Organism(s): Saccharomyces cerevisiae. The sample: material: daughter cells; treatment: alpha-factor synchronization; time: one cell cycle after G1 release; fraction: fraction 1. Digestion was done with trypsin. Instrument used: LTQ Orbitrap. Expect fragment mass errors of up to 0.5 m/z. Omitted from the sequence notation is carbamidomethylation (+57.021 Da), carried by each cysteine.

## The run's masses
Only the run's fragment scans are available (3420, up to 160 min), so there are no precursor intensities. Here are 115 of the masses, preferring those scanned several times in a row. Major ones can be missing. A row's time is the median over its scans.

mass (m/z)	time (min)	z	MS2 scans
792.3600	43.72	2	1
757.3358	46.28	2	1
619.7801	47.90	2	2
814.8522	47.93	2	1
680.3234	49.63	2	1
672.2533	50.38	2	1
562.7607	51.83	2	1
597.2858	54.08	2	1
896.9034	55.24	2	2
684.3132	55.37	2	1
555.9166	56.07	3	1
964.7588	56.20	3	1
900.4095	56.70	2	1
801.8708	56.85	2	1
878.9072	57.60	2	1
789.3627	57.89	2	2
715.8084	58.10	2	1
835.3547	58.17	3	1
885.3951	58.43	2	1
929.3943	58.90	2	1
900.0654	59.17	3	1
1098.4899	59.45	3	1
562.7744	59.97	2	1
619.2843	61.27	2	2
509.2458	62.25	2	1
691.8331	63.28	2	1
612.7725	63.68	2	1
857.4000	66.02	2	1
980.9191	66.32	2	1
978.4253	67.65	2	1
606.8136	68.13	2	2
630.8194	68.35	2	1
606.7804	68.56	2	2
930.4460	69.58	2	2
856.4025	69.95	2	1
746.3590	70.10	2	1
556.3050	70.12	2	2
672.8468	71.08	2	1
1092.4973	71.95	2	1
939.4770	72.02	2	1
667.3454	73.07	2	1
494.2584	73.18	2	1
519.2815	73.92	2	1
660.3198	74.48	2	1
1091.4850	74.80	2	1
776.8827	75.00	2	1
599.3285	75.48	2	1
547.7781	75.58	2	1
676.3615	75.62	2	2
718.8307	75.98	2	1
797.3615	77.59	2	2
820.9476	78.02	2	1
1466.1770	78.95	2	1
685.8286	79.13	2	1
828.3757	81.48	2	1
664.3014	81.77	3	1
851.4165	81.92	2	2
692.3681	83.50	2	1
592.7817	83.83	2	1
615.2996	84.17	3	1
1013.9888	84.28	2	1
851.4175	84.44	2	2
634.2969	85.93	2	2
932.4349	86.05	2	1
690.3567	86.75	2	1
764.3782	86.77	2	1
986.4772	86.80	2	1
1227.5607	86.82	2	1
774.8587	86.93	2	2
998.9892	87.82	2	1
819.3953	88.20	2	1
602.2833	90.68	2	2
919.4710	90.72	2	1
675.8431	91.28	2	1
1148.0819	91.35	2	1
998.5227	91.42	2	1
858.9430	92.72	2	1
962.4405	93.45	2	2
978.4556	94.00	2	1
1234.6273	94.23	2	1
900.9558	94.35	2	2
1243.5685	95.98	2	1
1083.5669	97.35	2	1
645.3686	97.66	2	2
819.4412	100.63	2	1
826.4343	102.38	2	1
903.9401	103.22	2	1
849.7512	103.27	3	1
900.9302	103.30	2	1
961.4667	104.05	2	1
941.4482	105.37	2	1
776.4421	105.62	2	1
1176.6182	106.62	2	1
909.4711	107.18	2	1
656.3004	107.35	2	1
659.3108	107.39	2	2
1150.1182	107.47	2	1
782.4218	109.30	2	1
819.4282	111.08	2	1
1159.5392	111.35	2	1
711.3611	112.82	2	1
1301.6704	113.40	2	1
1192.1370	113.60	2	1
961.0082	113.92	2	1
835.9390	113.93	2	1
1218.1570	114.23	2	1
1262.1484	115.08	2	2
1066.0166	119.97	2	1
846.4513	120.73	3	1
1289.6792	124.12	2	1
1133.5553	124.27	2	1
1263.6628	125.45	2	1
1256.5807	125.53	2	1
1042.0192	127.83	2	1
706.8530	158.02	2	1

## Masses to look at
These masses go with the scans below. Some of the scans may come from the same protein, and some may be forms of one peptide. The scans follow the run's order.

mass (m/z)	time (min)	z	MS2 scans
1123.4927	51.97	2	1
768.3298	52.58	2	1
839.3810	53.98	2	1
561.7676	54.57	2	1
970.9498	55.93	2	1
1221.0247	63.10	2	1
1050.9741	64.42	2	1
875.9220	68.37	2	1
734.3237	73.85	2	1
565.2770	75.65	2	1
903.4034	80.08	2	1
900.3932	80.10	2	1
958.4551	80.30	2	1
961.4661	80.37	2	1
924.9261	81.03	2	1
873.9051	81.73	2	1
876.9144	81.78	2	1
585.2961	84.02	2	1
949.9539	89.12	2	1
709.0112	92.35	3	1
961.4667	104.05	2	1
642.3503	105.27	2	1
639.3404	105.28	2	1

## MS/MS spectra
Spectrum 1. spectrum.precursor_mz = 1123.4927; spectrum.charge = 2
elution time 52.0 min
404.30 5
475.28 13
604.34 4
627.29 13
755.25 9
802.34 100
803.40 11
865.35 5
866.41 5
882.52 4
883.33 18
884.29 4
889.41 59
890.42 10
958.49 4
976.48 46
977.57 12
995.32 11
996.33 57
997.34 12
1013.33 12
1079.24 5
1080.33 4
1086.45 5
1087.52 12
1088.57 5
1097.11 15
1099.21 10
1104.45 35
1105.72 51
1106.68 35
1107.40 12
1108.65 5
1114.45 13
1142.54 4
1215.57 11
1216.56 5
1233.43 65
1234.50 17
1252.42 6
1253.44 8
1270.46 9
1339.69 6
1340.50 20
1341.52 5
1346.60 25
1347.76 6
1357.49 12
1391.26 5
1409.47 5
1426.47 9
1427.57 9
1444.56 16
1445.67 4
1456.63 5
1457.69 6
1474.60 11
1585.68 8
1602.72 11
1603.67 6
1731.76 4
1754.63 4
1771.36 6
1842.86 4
What it could be:
1. QEEQEQQIEQSSPTEANDR (confident)
From: Adenylate cyclase (CYR1, P08678)
Ion assignments: 404.30 y(3), 475.28 y(4), 604.34 y(5), 802.34 y(7), 889.41 y(8), 976.48 y(9), 1104.45 y(10), 1233.43 y(11), 1346.60 y(12), 1474.60 y(13), 1602.72 y(14), 1731.76 y(15), 1013.33 b(8), 1142.54 b(9), 1270.46 b(10), 1357.49 b(11), 1444.56 b(12), 958.49 y(9)-H2O, 1086.45 y(10)-H2O, 1087.52 y(10)-NH3, 1215.57 y(11)-H2O, 1456.63 y(13)-H2O, 1457.69 y(13)-NH3, 1585.68 y(14)-NH3, 627.29 b(5)-NH3, 755.25 b(6)-NH3, 883.33 b(7)-NH3, 995.32 b(8)-H2O, 996.33 b(8)-NH3, 1252.42 b(10)-H2O, 1253.44 b(10)-NH3, 1340.50 b(11)-NH3, 1426.47 b(12)-H2O, 1754.63 b(15)-NH3, 803.40 y(7) iso1, 884.29 b(7)-NH3 iso1, 890.42 y(8) iso1, 977.57 y(9) iso1, 997.34 b(8)-NH3 iso1, 1088.57 y(10)-NH3 iso1, 1234.50 y(11) iso1, 1341.52 b(11)-NH3 iso1, 1347.76 y(12) iso1, 1445.67 b(12) iso1, 1603.67 y(14) iso1

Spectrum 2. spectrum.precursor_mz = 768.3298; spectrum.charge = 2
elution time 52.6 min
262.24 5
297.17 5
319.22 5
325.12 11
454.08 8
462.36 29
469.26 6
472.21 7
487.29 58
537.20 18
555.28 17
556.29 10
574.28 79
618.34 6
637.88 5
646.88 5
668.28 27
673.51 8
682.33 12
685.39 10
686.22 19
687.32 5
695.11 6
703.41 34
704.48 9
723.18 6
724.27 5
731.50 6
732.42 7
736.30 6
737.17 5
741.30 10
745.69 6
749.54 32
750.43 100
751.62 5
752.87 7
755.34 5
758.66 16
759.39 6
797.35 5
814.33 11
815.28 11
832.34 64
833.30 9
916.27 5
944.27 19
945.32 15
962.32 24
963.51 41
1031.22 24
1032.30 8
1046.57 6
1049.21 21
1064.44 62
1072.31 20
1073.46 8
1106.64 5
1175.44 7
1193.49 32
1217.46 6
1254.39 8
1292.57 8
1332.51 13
What it could be:
1. ENVETMEESPADGK (confident)
From: DnaJ-like protein 1 (DJP1, P40564)
Ion assignments: 319.22 y(3), 487.29 y(5), 574.28 y(6), 703.41 y(7), 832.34 y(8), 963.51 y(9), 1064.44 y(10), 1193.49 y(11), 1292.57 y(12), 646.88 y(12)(2+), 472.21 b(4), 962.32 b(8), 1217.46 b(11), 1332.51 b(12), 469.26 y(5)-H2O, 685.39 y(7)-H2O, 814.33 y(8)-H2O, 1046.57 y(10)-H2O, 1175.44 y(11)-H2O, 325.12 b(3)-H2O, 454.08 b(4)-H2O, 555.28 b(5)-H2O, 686.22 b(6)-H2O, 944.27 b(8)-H2O, 759.39 p-H2O(2+), 704.48 y(7) iso1

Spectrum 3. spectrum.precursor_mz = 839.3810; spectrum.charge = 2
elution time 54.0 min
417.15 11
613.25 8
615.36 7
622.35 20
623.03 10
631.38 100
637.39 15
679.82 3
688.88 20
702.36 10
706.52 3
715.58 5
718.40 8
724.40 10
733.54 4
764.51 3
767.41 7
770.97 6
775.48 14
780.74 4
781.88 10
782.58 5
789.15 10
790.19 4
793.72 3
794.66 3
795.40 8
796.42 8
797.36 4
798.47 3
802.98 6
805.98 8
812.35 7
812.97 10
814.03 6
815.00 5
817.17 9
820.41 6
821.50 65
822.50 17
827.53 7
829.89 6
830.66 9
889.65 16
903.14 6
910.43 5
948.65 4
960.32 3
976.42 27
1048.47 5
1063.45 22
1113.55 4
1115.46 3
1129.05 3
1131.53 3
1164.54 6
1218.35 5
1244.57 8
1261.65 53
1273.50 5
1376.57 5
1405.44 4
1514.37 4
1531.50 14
What it could be:
1. DDADPTSSNGGNSSIIK (confident)
From: Autophagy-related protein 18 (ATG18, P43601)
Ion assignments: 718.40 y(7), 775.48 y(8), 889.65 y(9), 976.42 y(10), 1063.45 y(11), 1164.54 y(12), 1261.65 y(13), 631.38 y(13)(2+), 1376.57 y(14), 688.88 y(14)(2+), 724.40 y(15)(2+), 781.88 y(16)(2+), 417.15 b(4), 615.36 b(6), 702.36 b(7), 789.15 b(8), 903.14 b(9), 960.32 b(10), 1131.53 b(12), 1218.35 b(13), 1531.50 b(16), 1244.57 y(13)-NH3, 622.35 y(13)-H2O(2+), 1113.55 b(12)-H2O, 830.66 p-H2O(2+), 790.19 b(8) iso1

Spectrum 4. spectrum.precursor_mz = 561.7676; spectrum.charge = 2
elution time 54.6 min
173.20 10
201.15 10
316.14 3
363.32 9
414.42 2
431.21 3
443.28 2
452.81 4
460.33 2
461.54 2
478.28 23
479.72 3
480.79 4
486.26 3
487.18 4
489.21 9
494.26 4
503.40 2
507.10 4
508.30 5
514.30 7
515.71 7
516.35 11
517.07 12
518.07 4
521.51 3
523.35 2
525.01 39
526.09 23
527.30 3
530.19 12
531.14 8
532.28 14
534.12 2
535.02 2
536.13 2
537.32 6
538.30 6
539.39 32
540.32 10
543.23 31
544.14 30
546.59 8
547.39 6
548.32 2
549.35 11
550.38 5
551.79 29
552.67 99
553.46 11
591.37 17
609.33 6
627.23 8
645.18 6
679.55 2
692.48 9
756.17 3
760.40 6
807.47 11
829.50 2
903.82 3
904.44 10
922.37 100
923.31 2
What it could be:
1. SIDDTIDSTR (confident)
From: Spindle pole body component 110 (SPC110, P32380)
Ion assignments: 363.32 y(3), 478.28 y(4), 591.37 y(5), 692.48 y(6), 807.47 y(7), 922.37 y(8), 201.15 b(2), 316.14 b(3), 431.21 b(4), 532.28 b(5), 760.40 b(7), 460.33 y(4)-H2O, 904.44 y(8)-H2O, 514.30 b(5)-H2O, 829.50 b(8)-H2O, 173.20 a(2), 552.67 p-H2O(2+), 923.31 y(8) iso1

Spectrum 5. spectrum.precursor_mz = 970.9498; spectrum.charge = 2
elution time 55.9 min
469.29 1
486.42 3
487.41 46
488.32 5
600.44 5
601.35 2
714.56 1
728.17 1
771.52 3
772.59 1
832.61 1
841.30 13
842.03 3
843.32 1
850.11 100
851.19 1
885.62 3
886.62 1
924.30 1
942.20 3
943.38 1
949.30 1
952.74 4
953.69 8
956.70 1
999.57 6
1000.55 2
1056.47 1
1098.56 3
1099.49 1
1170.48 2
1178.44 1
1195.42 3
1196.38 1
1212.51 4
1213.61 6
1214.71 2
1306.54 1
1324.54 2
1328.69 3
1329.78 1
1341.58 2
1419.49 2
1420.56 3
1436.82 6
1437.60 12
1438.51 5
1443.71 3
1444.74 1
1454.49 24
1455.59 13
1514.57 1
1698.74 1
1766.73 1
What it could be:
1. IEPSADDDVNNGNIPSQR (confident)
From: Regulatory protein SIR3 (SIR3, P06701)
Ion assignments: 487.41 y(4), 600.44 y(5), 771.52 y(7), 885.62 y(8), 999.57 y(9), 1098.56 y(10), 1213.61 y(11), 1328.69 y(12), 1443.71 y(13), 850.11 y(16)(2+), 1056.47 b(10), 1341.58 b(13), 1324.54 b(13)-NH3, 1436.82 b(14)-H2O, 1437.60 b(14)-NH3, 841.30 y(16)-H2O(2+) or y(16)-NH3(2+), 488.32 y(4) iso1, 601.35 y(5) iso1, 772.59 y(7) iso1, 886.62 y(8) iso1, 1000.55 y(9) iso1, 1099.49 y(10) iso1, 1214.71 y(11) iso1, 1329.78 y(12) iso1, 1438.51 b(14)-NH3 iso1, 1444.74 y(13) iso1

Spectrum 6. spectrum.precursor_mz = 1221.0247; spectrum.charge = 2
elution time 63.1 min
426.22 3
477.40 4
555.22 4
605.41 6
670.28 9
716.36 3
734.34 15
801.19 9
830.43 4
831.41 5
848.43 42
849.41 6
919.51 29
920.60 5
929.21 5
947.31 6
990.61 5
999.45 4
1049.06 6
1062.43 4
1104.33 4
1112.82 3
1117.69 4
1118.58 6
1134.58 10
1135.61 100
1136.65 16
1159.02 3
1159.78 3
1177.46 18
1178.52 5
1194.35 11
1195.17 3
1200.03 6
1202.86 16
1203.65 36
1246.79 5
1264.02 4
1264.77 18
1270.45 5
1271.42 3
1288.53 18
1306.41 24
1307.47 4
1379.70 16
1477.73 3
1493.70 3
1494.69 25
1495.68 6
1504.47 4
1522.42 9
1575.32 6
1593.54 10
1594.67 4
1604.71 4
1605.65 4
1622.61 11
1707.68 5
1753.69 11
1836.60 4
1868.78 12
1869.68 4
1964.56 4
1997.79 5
What it could be:
1. ESQVEDMQDDEPLANEQNTSR[Label:13C(6)] (confident)
From: Essential nuclear protein 1 (ENP1, P38333)
Ion assignments: 1135.61 y(10), 1264.77 y(11), 1379.70 y(12), 1494.69 y(13), 1622.61 y(14), 1753.69 y(15), 1868.78 y(16), 1997.79 y(17), 999.45 y(17)(2+), 1049.06 y(18)(2+), 947.31 b(8), 1062.43 b(9), 1177.46 b(10), 1306.41 b(11), 1117.69 y(10)-H2O, 1118.58 y(10)-NH3, 1477.73 y(13)-NH3, 1604.71 y(14)-H2O, 1605.65 y(14)-NH3, 426.22 b(4)-H2O, 555.22 b(5)-H2O, 670.28 b(6)-H2O, 801.19 b(7)-H2O, 1288.53 b(11)-H2O, 919.51 a(8), 1136.65 y(10) iso1, 1178.52 b(10) iso1, 1307.47 b(11) iso1, 1495.68 y(13) iso1, 1869.68 y(16) iso1

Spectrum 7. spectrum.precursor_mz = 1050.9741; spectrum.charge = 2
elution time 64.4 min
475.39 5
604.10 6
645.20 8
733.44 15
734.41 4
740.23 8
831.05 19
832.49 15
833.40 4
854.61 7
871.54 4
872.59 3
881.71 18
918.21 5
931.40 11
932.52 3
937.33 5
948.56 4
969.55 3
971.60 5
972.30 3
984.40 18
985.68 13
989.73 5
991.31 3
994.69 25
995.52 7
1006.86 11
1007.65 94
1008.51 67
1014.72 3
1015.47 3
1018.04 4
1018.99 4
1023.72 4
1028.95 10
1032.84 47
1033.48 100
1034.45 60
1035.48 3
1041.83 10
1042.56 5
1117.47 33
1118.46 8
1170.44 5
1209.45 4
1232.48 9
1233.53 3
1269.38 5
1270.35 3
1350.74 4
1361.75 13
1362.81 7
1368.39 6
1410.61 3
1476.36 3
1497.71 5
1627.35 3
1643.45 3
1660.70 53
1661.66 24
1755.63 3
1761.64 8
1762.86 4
What it could be:
1. LPETPSDEDGEVVEEEAQK (confident)
From: Nucleoporin NUP159 (NUP159, P40477)
Ion assignments: 475.39 y(4), 604.10 y(5), 733.44 y(6), 832.49 y(7), 931.40 y(8), 1117.47 y(10), 1232.48 y(11), 1361.75 y(12), 1660.70 y(15), 831.05 y(15)(2+), 1761.64 y(16), 881.71 y(16)(2+), 994.69 y(18)(2+), 740.23 b(7), 984.40 b(9), 1170.44 b(11), 1269.38 b(12), 1497.71 b(14), 1755.63 b(16), 985.68 y(18)-H2O(2+), 1350.74 b(13)-H2O, 1041.83 p-H2O(2+), 734.41 y(6) iso1, 833.40 y(7) iso1, 932.52 y(8) iso1, 1118.46 y(10) iso1, 1233.53 y(11) iso1, 1270.35 b(12) iso1, 1362.81 y(12) iso1, 1661.66 y(15) iso1

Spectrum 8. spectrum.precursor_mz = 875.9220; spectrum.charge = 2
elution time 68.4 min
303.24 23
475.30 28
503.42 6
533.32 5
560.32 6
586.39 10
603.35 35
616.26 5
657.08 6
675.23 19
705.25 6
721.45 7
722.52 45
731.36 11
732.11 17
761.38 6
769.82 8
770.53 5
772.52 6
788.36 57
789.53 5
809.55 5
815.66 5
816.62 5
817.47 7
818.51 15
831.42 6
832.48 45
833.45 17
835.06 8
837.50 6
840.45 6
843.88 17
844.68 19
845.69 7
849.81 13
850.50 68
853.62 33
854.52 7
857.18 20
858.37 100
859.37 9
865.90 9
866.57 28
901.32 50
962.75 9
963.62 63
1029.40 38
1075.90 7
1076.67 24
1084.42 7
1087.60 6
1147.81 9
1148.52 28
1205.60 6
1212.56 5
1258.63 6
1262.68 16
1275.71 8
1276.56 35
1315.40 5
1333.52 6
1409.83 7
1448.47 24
What it could be:
1. DPEM[Oxidation]GEIIQLQGDQR[Label:13C(6)] (confident)
From: Eukaryotic translation initiation factor eIF-1 (SUI1, P32911)
Ion assignments: 722.52 y(6), 850.50 y(7), 963.62 y(8), 1076.67 y(9), 1205.60 y(10), 603.35 y(10)(2+), 1262.68 y(11), 1409.83 y(12), 818.51 y(14)(2+), 675.23 b(6), 788.36 b(7), 901.32 b(8), 1029.40 b(9), 809.55 y(14)-H2O(2+), 789.53 b(7) iso1

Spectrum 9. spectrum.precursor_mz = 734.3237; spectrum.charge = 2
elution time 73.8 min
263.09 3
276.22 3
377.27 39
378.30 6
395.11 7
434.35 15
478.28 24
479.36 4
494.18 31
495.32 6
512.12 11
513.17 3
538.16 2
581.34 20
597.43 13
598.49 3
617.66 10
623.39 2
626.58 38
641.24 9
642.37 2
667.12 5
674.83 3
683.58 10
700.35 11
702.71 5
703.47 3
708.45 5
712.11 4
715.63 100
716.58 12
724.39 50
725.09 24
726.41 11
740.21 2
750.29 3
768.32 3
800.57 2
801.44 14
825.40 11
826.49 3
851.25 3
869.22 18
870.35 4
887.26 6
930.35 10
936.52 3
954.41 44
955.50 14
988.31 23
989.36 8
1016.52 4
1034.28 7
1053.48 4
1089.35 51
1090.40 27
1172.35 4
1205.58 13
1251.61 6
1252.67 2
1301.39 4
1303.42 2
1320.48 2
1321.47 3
What it could be:
1. FDDCETLFSEAK[Label:13C(6)] (likely)
From: Mitochondrial import receptor subunit TOM70 (TOM70, P07213), if the peptide is right
Ion assignments: 700.35 y(6), 801.44 y(7), 930.35 y(8), 1205.58 y(10), 1320.48 y(11), 263.09 b(2), 538.16 b(4), 667.12 b(5), 768.32 b(6), 1303.42 y(11)-NH3, 750.29 b(6)-H2O, 740.21 a(6), 725.09 p-H2O(2+)

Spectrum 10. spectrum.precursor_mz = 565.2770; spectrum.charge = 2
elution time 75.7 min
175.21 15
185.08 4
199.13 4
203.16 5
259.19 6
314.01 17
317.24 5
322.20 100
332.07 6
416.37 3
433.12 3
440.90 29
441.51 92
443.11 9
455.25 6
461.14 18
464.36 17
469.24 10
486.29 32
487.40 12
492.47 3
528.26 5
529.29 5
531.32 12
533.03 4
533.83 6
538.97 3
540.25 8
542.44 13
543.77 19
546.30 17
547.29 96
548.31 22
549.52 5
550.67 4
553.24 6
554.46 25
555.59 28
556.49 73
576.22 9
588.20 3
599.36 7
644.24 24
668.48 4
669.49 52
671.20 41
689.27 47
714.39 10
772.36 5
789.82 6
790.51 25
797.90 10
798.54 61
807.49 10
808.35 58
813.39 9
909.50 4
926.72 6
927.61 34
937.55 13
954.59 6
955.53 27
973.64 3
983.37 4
What it could be:
1. DSEEDILFR[Label:13C(6)] (confident)
From: Nucleolar GTP-binding protein 2 (NOG2, P53742)
Ion assignments: 441.51 y(3), 554.46 y(4), 669.49 y(5), 798.54 y(6), 927.61 y(7), 464.36 y(7)(2+), 203.16 b(2), 332.07 b(3), 461.14 b(4), 576.22 b(5), 689.27 b(6), 909.50 y(7)-H2O, 185.08 b(2)-H2O, 314.01 b(3)-H2O, 443.11 b(4)-H2O, 175.21 a(2), 556.49 p-H2O(2+)

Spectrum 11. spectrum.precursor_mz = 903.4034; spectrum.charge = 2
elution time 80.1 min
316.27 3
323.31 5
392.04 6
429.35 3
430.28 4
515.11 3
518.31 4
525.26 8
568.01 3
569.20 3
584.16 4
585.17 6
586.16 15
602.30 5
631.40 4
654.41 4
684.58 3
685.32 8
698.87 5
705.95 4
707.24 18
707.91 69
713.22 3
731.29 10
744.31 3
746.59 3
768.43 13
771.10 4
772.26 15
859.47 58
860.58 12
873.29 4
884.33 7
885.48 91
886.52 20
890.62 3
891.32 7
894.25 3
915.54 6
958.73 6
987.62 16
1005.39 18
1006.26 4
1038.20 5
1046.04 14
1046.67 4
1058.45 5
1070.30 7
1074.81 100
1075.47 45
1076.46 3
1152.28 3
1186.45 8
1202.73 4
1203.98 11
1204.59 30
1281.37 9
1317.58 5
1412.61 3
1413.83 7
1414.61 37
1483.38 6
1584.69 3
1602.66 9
What it could be:
1. FDEPIECFNESDLGK[Label:13C(6)] (confident)
From: Superoxide dismutase 1 copper chaperone (CCS1, P40202)
Ion assignments: 323.31 y(3), 525.26 y(5), 654.41 y(6), 768.43 y(7), 915.54 y(8), 1075.47 y(9), 1204.59 y(10), 1317.58 y(11), 1414.61 y(12), 707.91 y(12)(2+), 772.26 y(13)(2+), 392.04 b(3), 602.30 b(5), 731.29 b(6), 891.32 b(7), 1281.37 b(10), 1058.45 y(9)-NH3, 1186.45 y(10)-H2O, 584.16 b(5)-H2O, 713.22 b(6)-H2O, 873.29 b(7)-H2O, 1076.46 y(9) iso1

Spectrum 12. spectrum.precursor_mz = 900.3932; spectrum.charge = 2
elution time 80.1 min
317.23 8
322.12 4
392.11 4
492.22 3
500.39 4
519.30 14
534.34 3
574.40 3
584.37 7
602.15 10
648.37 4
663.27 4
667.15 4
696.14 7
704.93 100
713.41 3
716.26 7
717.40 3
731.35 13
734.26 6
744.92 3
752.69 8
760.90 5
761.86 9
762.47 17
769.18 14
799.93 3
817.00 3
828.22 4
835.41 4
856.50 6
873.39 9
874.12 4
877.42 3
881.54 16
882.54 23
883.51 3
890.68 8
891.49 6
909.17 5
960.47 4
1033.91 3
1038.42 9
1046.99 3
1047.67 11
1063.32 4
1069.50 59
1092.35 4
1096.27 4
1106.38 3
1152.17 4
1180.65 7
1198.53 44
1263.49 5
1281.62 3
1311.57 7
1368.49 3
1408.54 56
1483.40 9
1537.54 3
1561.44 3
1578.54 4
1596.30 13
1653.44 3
Compared with scan 11, the neutral mass is about 6.02 Da lighter. Recurring here: scan 11's b(3), b(5), b(6) and b(10). Moved by the same mass: scan 11's y(3) to 317.23, y(5) to 519.30, y(6) to 648.37, y(7) to 762.47, y(9) to 1069.50.
What it could be:
1. FDEPIECFNESDLGK (confident)
From: Superoxide dismutase 1 copper chaperone (CCS1, P40202)
Ion assignments: 317.23 y(3), 519.30 y(5), 648.37 y(6), 762.47 y(7), 1069.50 y(9), 1198.53 y(10), 1311.57 y(11), 1408.54 y(12), 704.93 y(12)(2+), 769.18 y(13)(2+), 392.11 b(3), 602.15 b(5), 731.35 b(6), 1038.42 b(8), 1281.62 b(10), 1368.49 b(11), 1483.40 b(12), 584.37 b(5)-H2O, 713.41 b(6)-H2O, 873.39 b(7)-H2O, 1263.49 b(10)-H2O, 574.40 a(5)

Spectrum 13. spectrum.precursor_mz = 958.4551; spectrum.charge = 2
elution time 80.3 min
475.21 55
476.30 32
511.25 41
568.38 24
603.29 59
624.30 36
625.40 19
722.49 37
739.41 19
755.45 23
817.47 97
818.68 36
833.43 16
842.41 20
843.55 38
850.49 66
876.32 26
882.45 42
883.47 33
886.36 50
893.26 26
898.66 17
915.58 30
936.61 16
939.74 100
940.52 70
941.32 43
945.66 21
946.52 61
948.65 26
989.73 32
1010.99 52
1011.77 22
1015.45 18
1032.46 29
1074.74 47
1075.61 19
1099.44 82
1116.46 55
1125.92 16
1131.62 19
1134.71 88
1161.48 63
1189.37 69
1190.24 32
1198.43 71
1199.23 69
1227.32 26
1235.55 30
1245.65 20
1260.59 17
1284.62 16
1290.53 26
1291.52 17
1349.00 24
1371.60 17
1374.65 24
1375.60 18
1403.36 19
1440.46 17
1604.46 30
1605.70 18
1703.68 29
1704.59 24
What it could be:
1. AINIDEVSQEPMLDADR (probable)
From: Exocyst complex component SEC8 (SEC8, P32855)
Ion assignments: 817.47 y(7), 946.52 y(8), 1074.74 y(9), 1161.48 y(10), 1260.59 y(11), 755.45 b(7), 842.41 b(8), 1099.44 b(10), 1371.60 y(12)-H2O, 1075.61 y(9) iso1

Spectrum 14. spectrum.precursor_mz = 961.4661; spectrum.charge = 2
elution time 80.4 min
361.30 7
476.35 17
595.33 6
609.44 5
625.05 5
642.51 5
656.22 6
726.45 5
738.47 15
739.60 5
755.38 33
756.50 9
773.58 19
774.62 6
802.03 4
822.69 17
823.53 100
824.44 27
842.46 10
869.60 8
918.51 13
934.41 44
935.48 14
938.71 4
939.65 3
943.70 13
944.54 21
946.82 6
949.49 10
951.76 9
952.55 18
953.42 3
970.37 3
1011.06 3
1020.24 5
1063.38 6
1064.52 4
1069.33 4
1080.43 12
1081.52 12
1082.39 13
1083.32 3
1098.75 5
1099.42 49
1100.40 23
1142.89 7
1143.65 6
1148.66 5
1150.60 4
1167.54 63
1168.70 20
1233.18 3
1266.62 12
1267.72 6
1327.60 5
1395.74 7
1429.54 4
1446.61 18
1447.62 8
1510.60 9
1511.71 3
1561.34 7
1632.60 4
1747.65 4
Against scan 13, this peptide measures about 6.02 Da heavier. The peaks in common include that scan's b(7), b(8) and b(10). Shifted by that mass: scan 13's y(7) to 823.53, y(9) to 1080.43, y(10) to 1167.54, y(11) to 1266.62.
What it could be:
1. AINIDEVSQEPMLDADR[Label:13C(6)] (confident)
From: Exocyst complex component SEC8 (SEC8, P32855)
Ion assignments: 595.33 y(5), 726.45 y(6), 823.53 y(7), 1080.43 y(9), 1167.54 y(10), 1266.62 y(11), 1395.74 y(12), 1510.60 y(13), 869.60 y(15)(2+), 656.22 b(6), 755.38 b(7), 842.46 b(8), 970.37 b(9), 1099.42 b(10), 1327.60 b(12), 934.41 y(8)-H2O, 1063.38 y(9)-NH3, 1150.60 y(10)-NH3, 738.47 b(7)-NH3, 1082.39 b(10)-NH3, 739.60 b(7)-NH3 iso1, 756.50 b(7) iso1, 935.48 y(8)-H2O iso1, 1064.52 y(9)-NH3 iso1, 1083.32 b(10)-NH3 iso1, 1100.40 b(10) iso1, 1168.70 y(10) iso1, 1267.72 y(11) iso1, 1511.71 y(13) iso1

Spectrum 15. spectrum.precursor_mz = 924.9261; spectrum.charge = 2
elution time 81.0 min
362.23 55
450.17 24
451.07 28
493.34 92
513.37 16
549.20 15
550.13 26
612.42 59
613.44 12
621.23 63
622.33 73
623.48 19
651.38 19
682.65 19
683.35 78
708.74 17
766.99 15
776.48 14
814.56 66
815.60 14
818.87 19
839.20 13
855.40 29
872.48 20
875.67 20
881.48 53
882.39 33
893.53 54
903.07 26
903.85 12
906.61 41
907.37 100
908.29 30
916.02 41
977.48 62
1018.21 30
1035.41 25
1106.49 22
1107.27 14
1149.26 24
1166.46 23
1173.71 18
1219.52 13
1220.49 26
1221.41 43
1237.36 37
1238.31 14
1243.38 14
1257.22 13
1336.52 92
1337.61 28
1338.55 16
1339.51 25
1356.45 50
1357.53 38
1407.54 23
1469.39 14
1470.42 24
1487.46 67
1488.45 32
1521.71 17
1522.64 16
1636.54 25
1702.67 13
What it could be:
1. VIDNADDEYMALMSQK[Label:13C(6)] (confident)
From: Calcium channel YVC1 (YVC1, Q12324)
Ion assignments: 612.42 y(5), 683.35 y(6), 814.56 y(7), 977.48 y(8), 1106.49 y(9), 1221.41 y(10), 1336.52 y(11), 1407.54 y(12), 1521.71 y(13), 1636.54 y(14), 818.87 y(14)(2+), 875.67 y(15)(2+), 513.37 b(5), 872.48 b(8), 1035.41 b(9), 1166.46 b(10), 1237.36 b(11), 855.40 b(8)-NH3, 1149.26 b(10)-NH3, 1219.52 b(11)-H2O, 1220.49 b(11)-NH3, 916.02 p-H2O(2+), 613.44 y(5) iso1, 815.60 y(7) iso1, 1238.31 b(11) iso1, 1337.61 y(11) iso1, 1522.64 y(13) iso1

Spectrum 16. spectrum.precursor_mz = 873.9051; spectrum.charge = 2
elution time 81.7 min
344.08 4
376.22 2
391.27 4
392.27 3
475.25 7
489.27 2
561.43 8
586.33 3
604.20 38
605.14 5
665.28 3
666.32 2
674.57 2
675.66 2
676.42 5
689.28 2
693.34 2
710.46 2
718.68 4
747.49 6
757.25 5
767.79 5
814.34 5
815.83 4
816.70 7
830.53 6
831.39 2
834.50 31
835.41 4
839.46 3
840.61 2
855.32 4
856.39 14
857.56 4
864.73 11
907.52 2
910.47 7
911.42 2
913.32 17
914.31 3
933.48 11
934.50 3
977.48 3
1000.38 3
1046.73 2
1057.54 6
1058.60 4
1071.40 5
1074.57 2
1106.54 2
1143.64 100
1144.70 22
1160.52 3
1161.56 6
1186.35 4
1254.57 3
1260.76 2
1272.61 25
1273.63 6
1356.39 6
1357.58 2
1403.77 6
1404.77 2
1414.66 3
What it could be:
1. DPMMEPIVSADGLSER (confident)
From: General negative regulator of transcription subunit 2 (CDC36, P06100)
Ion assignments: 391.27 y(3), 561.43 y(5), 676.42 y(6), 747.49 y(7), 834.50 y(8), 933.48 y(9), 1046.73 y(10), 1143.64 y(11), 1272.61 y(12), 1403.77 y(13), 344.08 b(3), 475.25 b(4), 604.20 b(5), 814.34 b(7), 913.32 b(8), 1000.38 b(9), 1071.40 b(10), 1186.35 b(11), 1254.57 y(12)-H2O, 586.33 b(5)-H2O, 864.73 p-H2O(2+), 605.14 b(5) iso1, 835.41 y(8) iso1, 914.31 b(8) iso1, 934.50 y(9) iso1, 1144.70 y(11) iso1, 1273.63 y(12) iso1, 1404.77 y(13) iso1

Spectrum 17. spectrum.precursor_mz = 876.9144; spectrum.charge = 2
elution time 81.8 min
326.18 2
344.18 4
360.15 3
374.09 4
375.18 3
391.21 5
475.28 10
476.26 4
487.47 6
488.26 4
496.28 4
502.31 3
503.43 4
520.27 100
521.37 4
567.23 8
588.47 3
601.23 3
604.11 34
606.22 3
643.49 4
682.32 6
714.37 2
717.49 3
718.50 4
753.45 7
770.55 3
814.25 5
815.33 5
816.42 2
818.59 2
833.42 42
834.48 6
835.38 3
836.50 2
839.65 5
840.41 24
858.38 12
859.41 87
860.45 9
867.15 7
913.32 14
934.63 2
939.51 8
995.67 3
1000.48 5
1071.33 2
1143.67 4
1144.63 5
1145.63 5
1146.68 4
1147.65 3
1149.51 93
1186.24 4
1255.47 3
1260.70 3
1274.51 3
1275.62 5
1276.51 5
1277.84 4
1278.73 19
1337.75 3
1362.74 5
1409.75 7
Compared with scan 16, this peptide measures about 6.02 Da heavier. The peaks in common include that scan's b(3), b(4), b(5), b(7), b(8), b(9) and b(10). Moved by the same mass: that scan's y(5) to 567.23, y(6) to 682.32, y(7) to 753.45, y(8) to 840.41, y(9) to 939.51.
What it could be:
1. DPMMEPIVSADGLSER[Label:13C(6)] (confident)
From: General negative regulator of transcription subunit 2 (CDC36, P06100)
Ion assignments: 567.23 y(5), 682.32 y(6), 753.45 y(7), 840.41 y(8), 939.51 y(9), 1149.51 y(11), 1278.73 y(12), 1409.75 y(13), 344.18 b(3), 475.28 b(4), 604.11 b(5), 814.25 b(7), 913.32 b(8), 1000.48 b(9), 1071.33 b(10), 1260.70 y(12)-H2O, 326.18 b(3)-H2O, 476.26 b(4) iso1

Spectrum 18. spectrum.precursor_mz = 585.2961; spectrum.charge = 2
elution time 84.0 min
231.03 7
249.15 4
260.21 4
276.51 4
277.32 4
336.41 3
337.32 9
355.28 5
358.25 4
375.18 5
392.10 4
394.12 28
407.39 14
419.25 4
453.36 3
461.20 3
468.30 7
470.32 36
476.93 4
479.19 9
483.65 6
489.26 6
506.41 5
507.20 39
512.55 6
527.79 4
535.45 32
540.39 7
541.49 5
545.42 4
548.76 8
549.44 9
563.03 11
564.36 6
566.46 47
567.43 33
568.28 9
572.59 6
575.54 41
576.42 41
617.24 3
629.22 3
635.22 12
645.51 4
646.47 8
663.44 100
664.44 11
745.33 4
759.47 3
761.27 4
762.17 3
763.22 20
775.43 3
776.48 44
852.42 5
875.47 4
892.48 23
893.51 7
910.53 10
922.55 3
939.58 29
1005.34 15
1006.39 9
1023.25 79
What it could be:
1. DDYIQQFIK (confident)
From: DNA damage tolerance protein RHC31 (AOS1, Q06624)
Ion assignments: 260.21 y(2), 407.39 y(3), 535.45 y(4), 663.44 y(5), 776.48 y(6), 939.58 y(7), 470.32 y(7)(2+), 231.03 b(2), 394.12 b(3), 507.20 b(4), 635.22 b(5), 763.22 b(6), 910.53 b(7), 1023.25 b(8), 646.47 y(5)-NH3, 759.47 y(6)-NH3, 922.55 y(7)-NH3, 489.26 b(4)-H2O, 617.24 b(5)-H2O, 745.33 b(6)-H2O, 892.48 b(7)-H2O, 1005.34 b(8)-H2O, 479.19 a(4), 576.42 p-H2O(2+), 664.44 y(5) iso1, 1006.39 b(8)-H2O iso1

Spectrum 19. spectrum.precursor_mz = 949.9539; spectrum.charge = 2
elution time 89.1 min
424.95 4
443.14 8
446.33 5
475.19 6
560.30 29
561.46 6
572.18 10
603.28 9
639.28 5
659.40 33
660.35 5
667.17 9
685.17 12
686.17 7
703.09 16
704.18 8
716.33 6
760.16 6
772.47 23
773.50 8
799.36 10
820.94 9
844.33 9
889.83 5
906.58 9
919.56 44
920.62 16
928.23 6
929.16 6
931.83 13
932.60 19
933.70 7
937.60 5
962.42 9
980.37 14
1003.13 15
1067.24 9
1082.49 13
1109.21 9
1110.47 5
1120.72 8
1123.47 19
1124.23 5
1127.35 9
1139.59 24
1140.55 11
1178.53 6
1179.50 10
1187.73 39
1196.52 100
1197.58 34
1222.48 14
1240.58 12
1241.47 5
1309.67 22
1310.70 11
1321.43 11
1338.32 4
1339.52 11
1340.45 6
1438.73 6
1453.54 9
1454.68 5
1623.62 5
What it could be:
1. EESDEIGGYFIVNGIEK (confident)
From: DNA-directed RNA polymerase I subunit RPA135 (RPA135, P22138)
Ion assignments: 446.33 y(4), 560.30 y(5), 659.40 y(6), 772.47 y(7), 919.56 y(8), 1082.49 y(9), 1139.59 y(10), 1196.52 y(11), 1309.67 y(12), 1438.73 y(13), 820.94 y(15)(2+), 703.09 b(6), 760.16 b(7), 980.37 b(9), 1127.35 b(10), 1240.58 b(11), 1339.52 b(12), 1453.54 b(13), 1623.62 b(15), 1178.53 y(11)-H2O, 1179.50 y(11)-NH3, 443.14 b(4)-H2O, 572.18 b(5)-H2O, 685.17 b(6)-H2O, 799.36 b(8)-H2O, 962.42 b(9)-H2O, 1222.48 b(11)-H2O, 1321.43 b(12)-H2O, 561.46 y(5) iso1, 660.35 y(6) iso1, 686.17 b(6)-H2O iso1, 704.18 b(6) iso1, 773.50 y(7) iso1, 920.62 y(8) iso1, 1140.55 y(10) iso1, 1197.58 y(11) iso1, 1241.47 b(11) iso1, 1310.70 y(12) iso1, 1340.45 b(12) iso1, 1454.68 b(13) iso1

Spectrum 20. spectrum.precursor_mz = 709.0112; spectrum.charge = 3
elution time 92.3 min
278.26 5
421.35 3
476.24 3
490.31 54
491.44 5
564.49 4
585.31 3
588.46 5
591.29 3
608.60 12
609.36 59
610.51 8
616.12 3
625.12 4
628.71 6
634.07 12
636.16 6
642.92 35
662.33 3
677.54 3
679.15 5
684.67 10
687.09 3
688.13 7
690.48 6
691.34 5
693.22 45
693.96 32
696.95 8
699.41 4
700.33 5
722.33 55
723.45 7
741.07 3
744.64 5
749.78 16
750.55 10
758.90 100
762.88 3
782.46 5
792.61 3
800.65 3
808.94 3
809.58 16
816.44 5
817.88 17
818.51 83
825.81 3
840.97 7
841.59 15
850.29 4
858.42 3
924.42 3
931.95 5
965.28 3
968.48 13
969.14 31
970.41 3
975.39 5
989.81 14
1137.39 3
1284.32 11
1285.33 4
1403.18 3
What it could be: no peptide assigned

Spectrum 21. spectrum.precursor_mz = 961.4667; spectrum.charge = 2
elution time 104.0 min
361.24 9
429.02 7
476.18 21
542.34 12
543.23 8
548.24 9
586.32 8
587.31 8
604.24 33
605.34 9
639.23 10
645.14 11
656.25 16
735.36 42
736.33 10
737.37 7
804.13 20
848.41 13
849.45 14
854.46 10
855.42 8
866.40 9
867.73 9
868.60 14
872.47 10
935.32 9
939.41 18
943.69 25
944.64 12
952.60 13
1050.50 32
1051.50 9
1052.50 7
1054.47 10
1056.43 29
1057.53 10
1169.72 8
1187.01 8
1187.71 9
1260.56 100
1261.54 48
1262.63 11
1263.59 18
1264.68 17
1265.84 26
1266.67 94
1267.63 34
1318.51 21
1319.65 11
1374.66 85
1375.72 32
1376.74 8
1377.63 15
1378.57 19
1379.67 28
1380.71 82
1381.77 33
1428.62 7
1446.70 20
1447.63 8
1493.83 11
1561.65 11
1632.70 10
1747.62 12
What it could be:
1. GEELINPISDLMQDADR[Label:13C(6)] (confident)
From: Nicotinamidase (PNC1, P53184)
Ion assignments: 854.46 y(7), 1056.43 y(9), 1169.72 y(10), 1266.67 y(11), 1380.71 y(12), 1493.83 y(13), 804.13 y(14)(2+), 868.60 y(15)(2+), 429.02 b(4), 542.34 b(5), 656.25 b(6), 866.40 b(8), 639.23 b(6)-NH3, 735.36 b(7)-H2O, 848.41 b(8)-H2O, 849.45 b(8)-NH3, 1050.50 b(10)-H2O, 952.60 p-H2O(2+), 1057.53 y(9) iso1, 1267.63 y(11) iso1, 1381.77 y(12) iso1

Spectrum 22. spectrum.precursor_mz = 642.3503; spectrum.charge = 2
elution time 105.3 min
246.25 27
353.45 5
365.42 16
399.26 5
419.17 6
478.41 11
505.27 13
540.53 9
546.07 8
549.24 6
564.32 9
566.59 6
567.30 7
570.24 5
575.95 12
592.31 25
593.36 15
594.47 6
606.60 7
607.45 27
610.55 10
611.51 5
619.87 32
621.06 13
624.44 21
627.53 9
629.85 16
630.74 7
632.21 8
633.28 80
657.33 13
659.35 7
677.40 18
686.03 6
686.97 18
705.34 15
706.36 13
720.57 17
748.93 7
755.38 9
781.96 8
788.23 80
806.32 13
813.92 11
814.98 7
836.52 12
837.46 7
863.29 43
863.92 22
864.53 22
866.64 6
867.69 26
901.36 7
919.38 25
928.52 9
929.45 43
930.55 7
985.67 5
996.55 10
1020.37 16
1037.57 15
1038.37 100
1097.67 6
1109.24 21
What it could be:
1. DATEFIEILAR[Label:13C(6)] (confident)
From: Nucleolar GTP-binding protein 2 (NOG2, P53742)
Ion assignments: 365.42 y(3), 478.41 y(4), 607.45 y(5), 720.57 y(6), 867.69 y(7), 996.55 y(8), 1097.67 y(9), 564.32 b(5), 677.40 b(6), 806.32 b(7), 919.38 b(8), 399.26 b(4)-H2O, 659.35 b(6)-H2O, 901.36 b(8)-H2O, 633.28 p-H2O(2+)

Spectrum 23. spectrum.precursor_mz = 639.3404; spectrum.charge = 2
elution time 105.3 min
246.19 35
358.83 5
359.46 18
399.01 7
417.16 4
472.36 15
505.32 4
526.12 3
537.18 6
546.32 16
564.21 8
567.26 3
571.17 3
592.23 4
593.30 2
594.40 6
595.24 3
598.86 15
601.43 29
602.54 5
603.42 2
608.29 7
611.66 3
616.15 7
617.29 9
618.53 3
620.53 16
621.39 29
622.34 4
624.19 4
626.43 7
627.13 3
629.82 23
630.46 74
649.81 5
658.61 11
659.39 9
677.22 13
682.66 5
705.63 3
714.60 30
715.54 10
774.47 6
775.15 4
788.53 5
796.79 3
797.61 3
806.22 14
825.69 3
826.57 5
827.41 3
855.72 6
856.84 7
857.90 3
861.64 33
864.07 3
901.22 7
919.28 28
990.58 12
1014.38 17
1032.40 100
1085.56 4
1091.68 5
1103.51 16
Compared with scan 22, this peptide measures about 6.02 Da lighter. Shared peaks include that scan's b(5), b(6), b(7) and b(8). Moved by the same mass: that scan's y(3) to 359.46, y(4) to 472.36, y(5) to 601.43, y(6) to 714.60, y(7) to 861.64.
What it could be:
1. DATEFIEILAR (confident)
From: Nucleolar GTP-binding protein 2 (NOG2, P53742)
Ion assignments: 246.19 y(2), 359.46 y(3), 472.36 y(4), 601.43 y(5), 714.60 y(6), 861.64 y(7), 990.58 y(8), 1091.68 y(9), 417.16 b(4), 564.21 b(5), 677.22 b(6), 806.22 b(7), 919.28 b(8), 1032.40 b(9), 1103.51 b(10), 1014.38 b(9)-H2O, 1085.56 b(10)-H2O, 546.32 b(5)-H2O or y(9)(2+), 630.46 p-H2O(2+), 602.54 y(5) iso1, 715.54 y(6) iso1

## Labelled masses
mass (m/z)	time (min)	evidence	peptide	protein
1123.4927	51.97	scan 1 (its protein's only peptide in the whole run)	QEEQEQQIEQSSPTEANDR	CYR1 (rests on one peptide)
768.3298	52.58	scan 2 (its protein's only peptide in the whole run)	ENVETMEESPADGK	DJP1 (rests on one peptide)
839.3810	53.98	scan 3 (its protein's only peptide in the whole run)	DDADPTSSNGGNSSIIK	ATG18 (rests on one peptide)
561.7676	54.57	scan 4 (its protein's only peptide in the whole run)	SIDDTIDSTR	SPC110 (rests on one peptide)
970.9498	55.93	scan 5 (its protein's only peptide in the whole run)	IEPSADDDVNNGNIPSQR	SIR3 (rests on one peptide)
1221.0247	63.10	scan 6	ESQVEDMQDDEPLANEQNTSR[Label:13C(6)]	ENP1
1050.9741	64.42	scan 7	LPETPSDEDGEVVEEEAQK	NUP159
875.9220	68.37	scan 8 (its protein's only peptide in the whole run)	DPEM[Oxidation]GEIIQLQGDQR[Label:13C(6)]	SUI1 (rests on one peptide)
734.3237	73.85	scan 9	FDDCETLFSEAK[Label:13C(6)] (uncertain)	TOM70, if the peptide is right
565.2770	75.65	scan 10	DSEEDILFR[Label:13C(6)]	NOG2
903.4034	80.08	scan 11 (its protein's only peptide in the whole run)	FDEPIECFNESDLGK[Label:13C(6)]	CCS1 (rests on one peptide)
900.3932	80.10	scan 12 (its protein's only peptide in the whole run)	FDEPIECFNESDLGK	CCS1 (rests on one peptide)
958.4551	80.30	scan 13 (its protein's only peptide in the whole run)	AINIDEVSQEPMLDADR	SEC8 (rests on one peptide)
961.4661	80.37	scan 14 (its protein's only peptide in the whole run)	AINIDEVSQEPMLDADR[Label:13C(6)]	SEC8 (rests on one peptide)
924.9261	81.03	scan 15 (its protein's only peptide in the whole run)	VIDNADDEYMALMSQK[Label:13C(6)]	YVC1 (rests on one peptide)
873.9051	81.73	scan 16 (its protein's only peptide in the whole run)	DPMMEPIVSADGLSER	CDC36 (rests on one peptide)
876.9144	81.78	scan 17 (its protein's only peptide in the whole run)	DPMMEPIVSADGLSER[Label:13C(6)]	CDC36 (rests on one peptide)
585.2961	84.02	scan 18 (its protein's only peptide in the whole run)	DDYIQQFIK	AOS1 (rests on one peptide)
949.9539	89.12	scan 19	EESDEIGGYFIVNGIEK	RPA135
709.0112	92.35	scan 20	unassigned	-
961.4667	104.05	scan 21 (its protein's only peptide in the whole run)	GEELINPISDLMQDADR[Label:13C(6)]	PNC1 (rests on one peptide)
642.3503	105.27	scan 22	DATEFIEILAR[Label:13C(6)]	NOG2
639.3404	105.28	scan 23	DATEFIEILAR	NOG2

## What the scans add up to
- Scans 10, 22 and 23: 2 peptides of Nucleolar GTP-binding protein 2 (NOG2, P53742). These scans cover residues 377-385 and 423-433 of its 486 residues.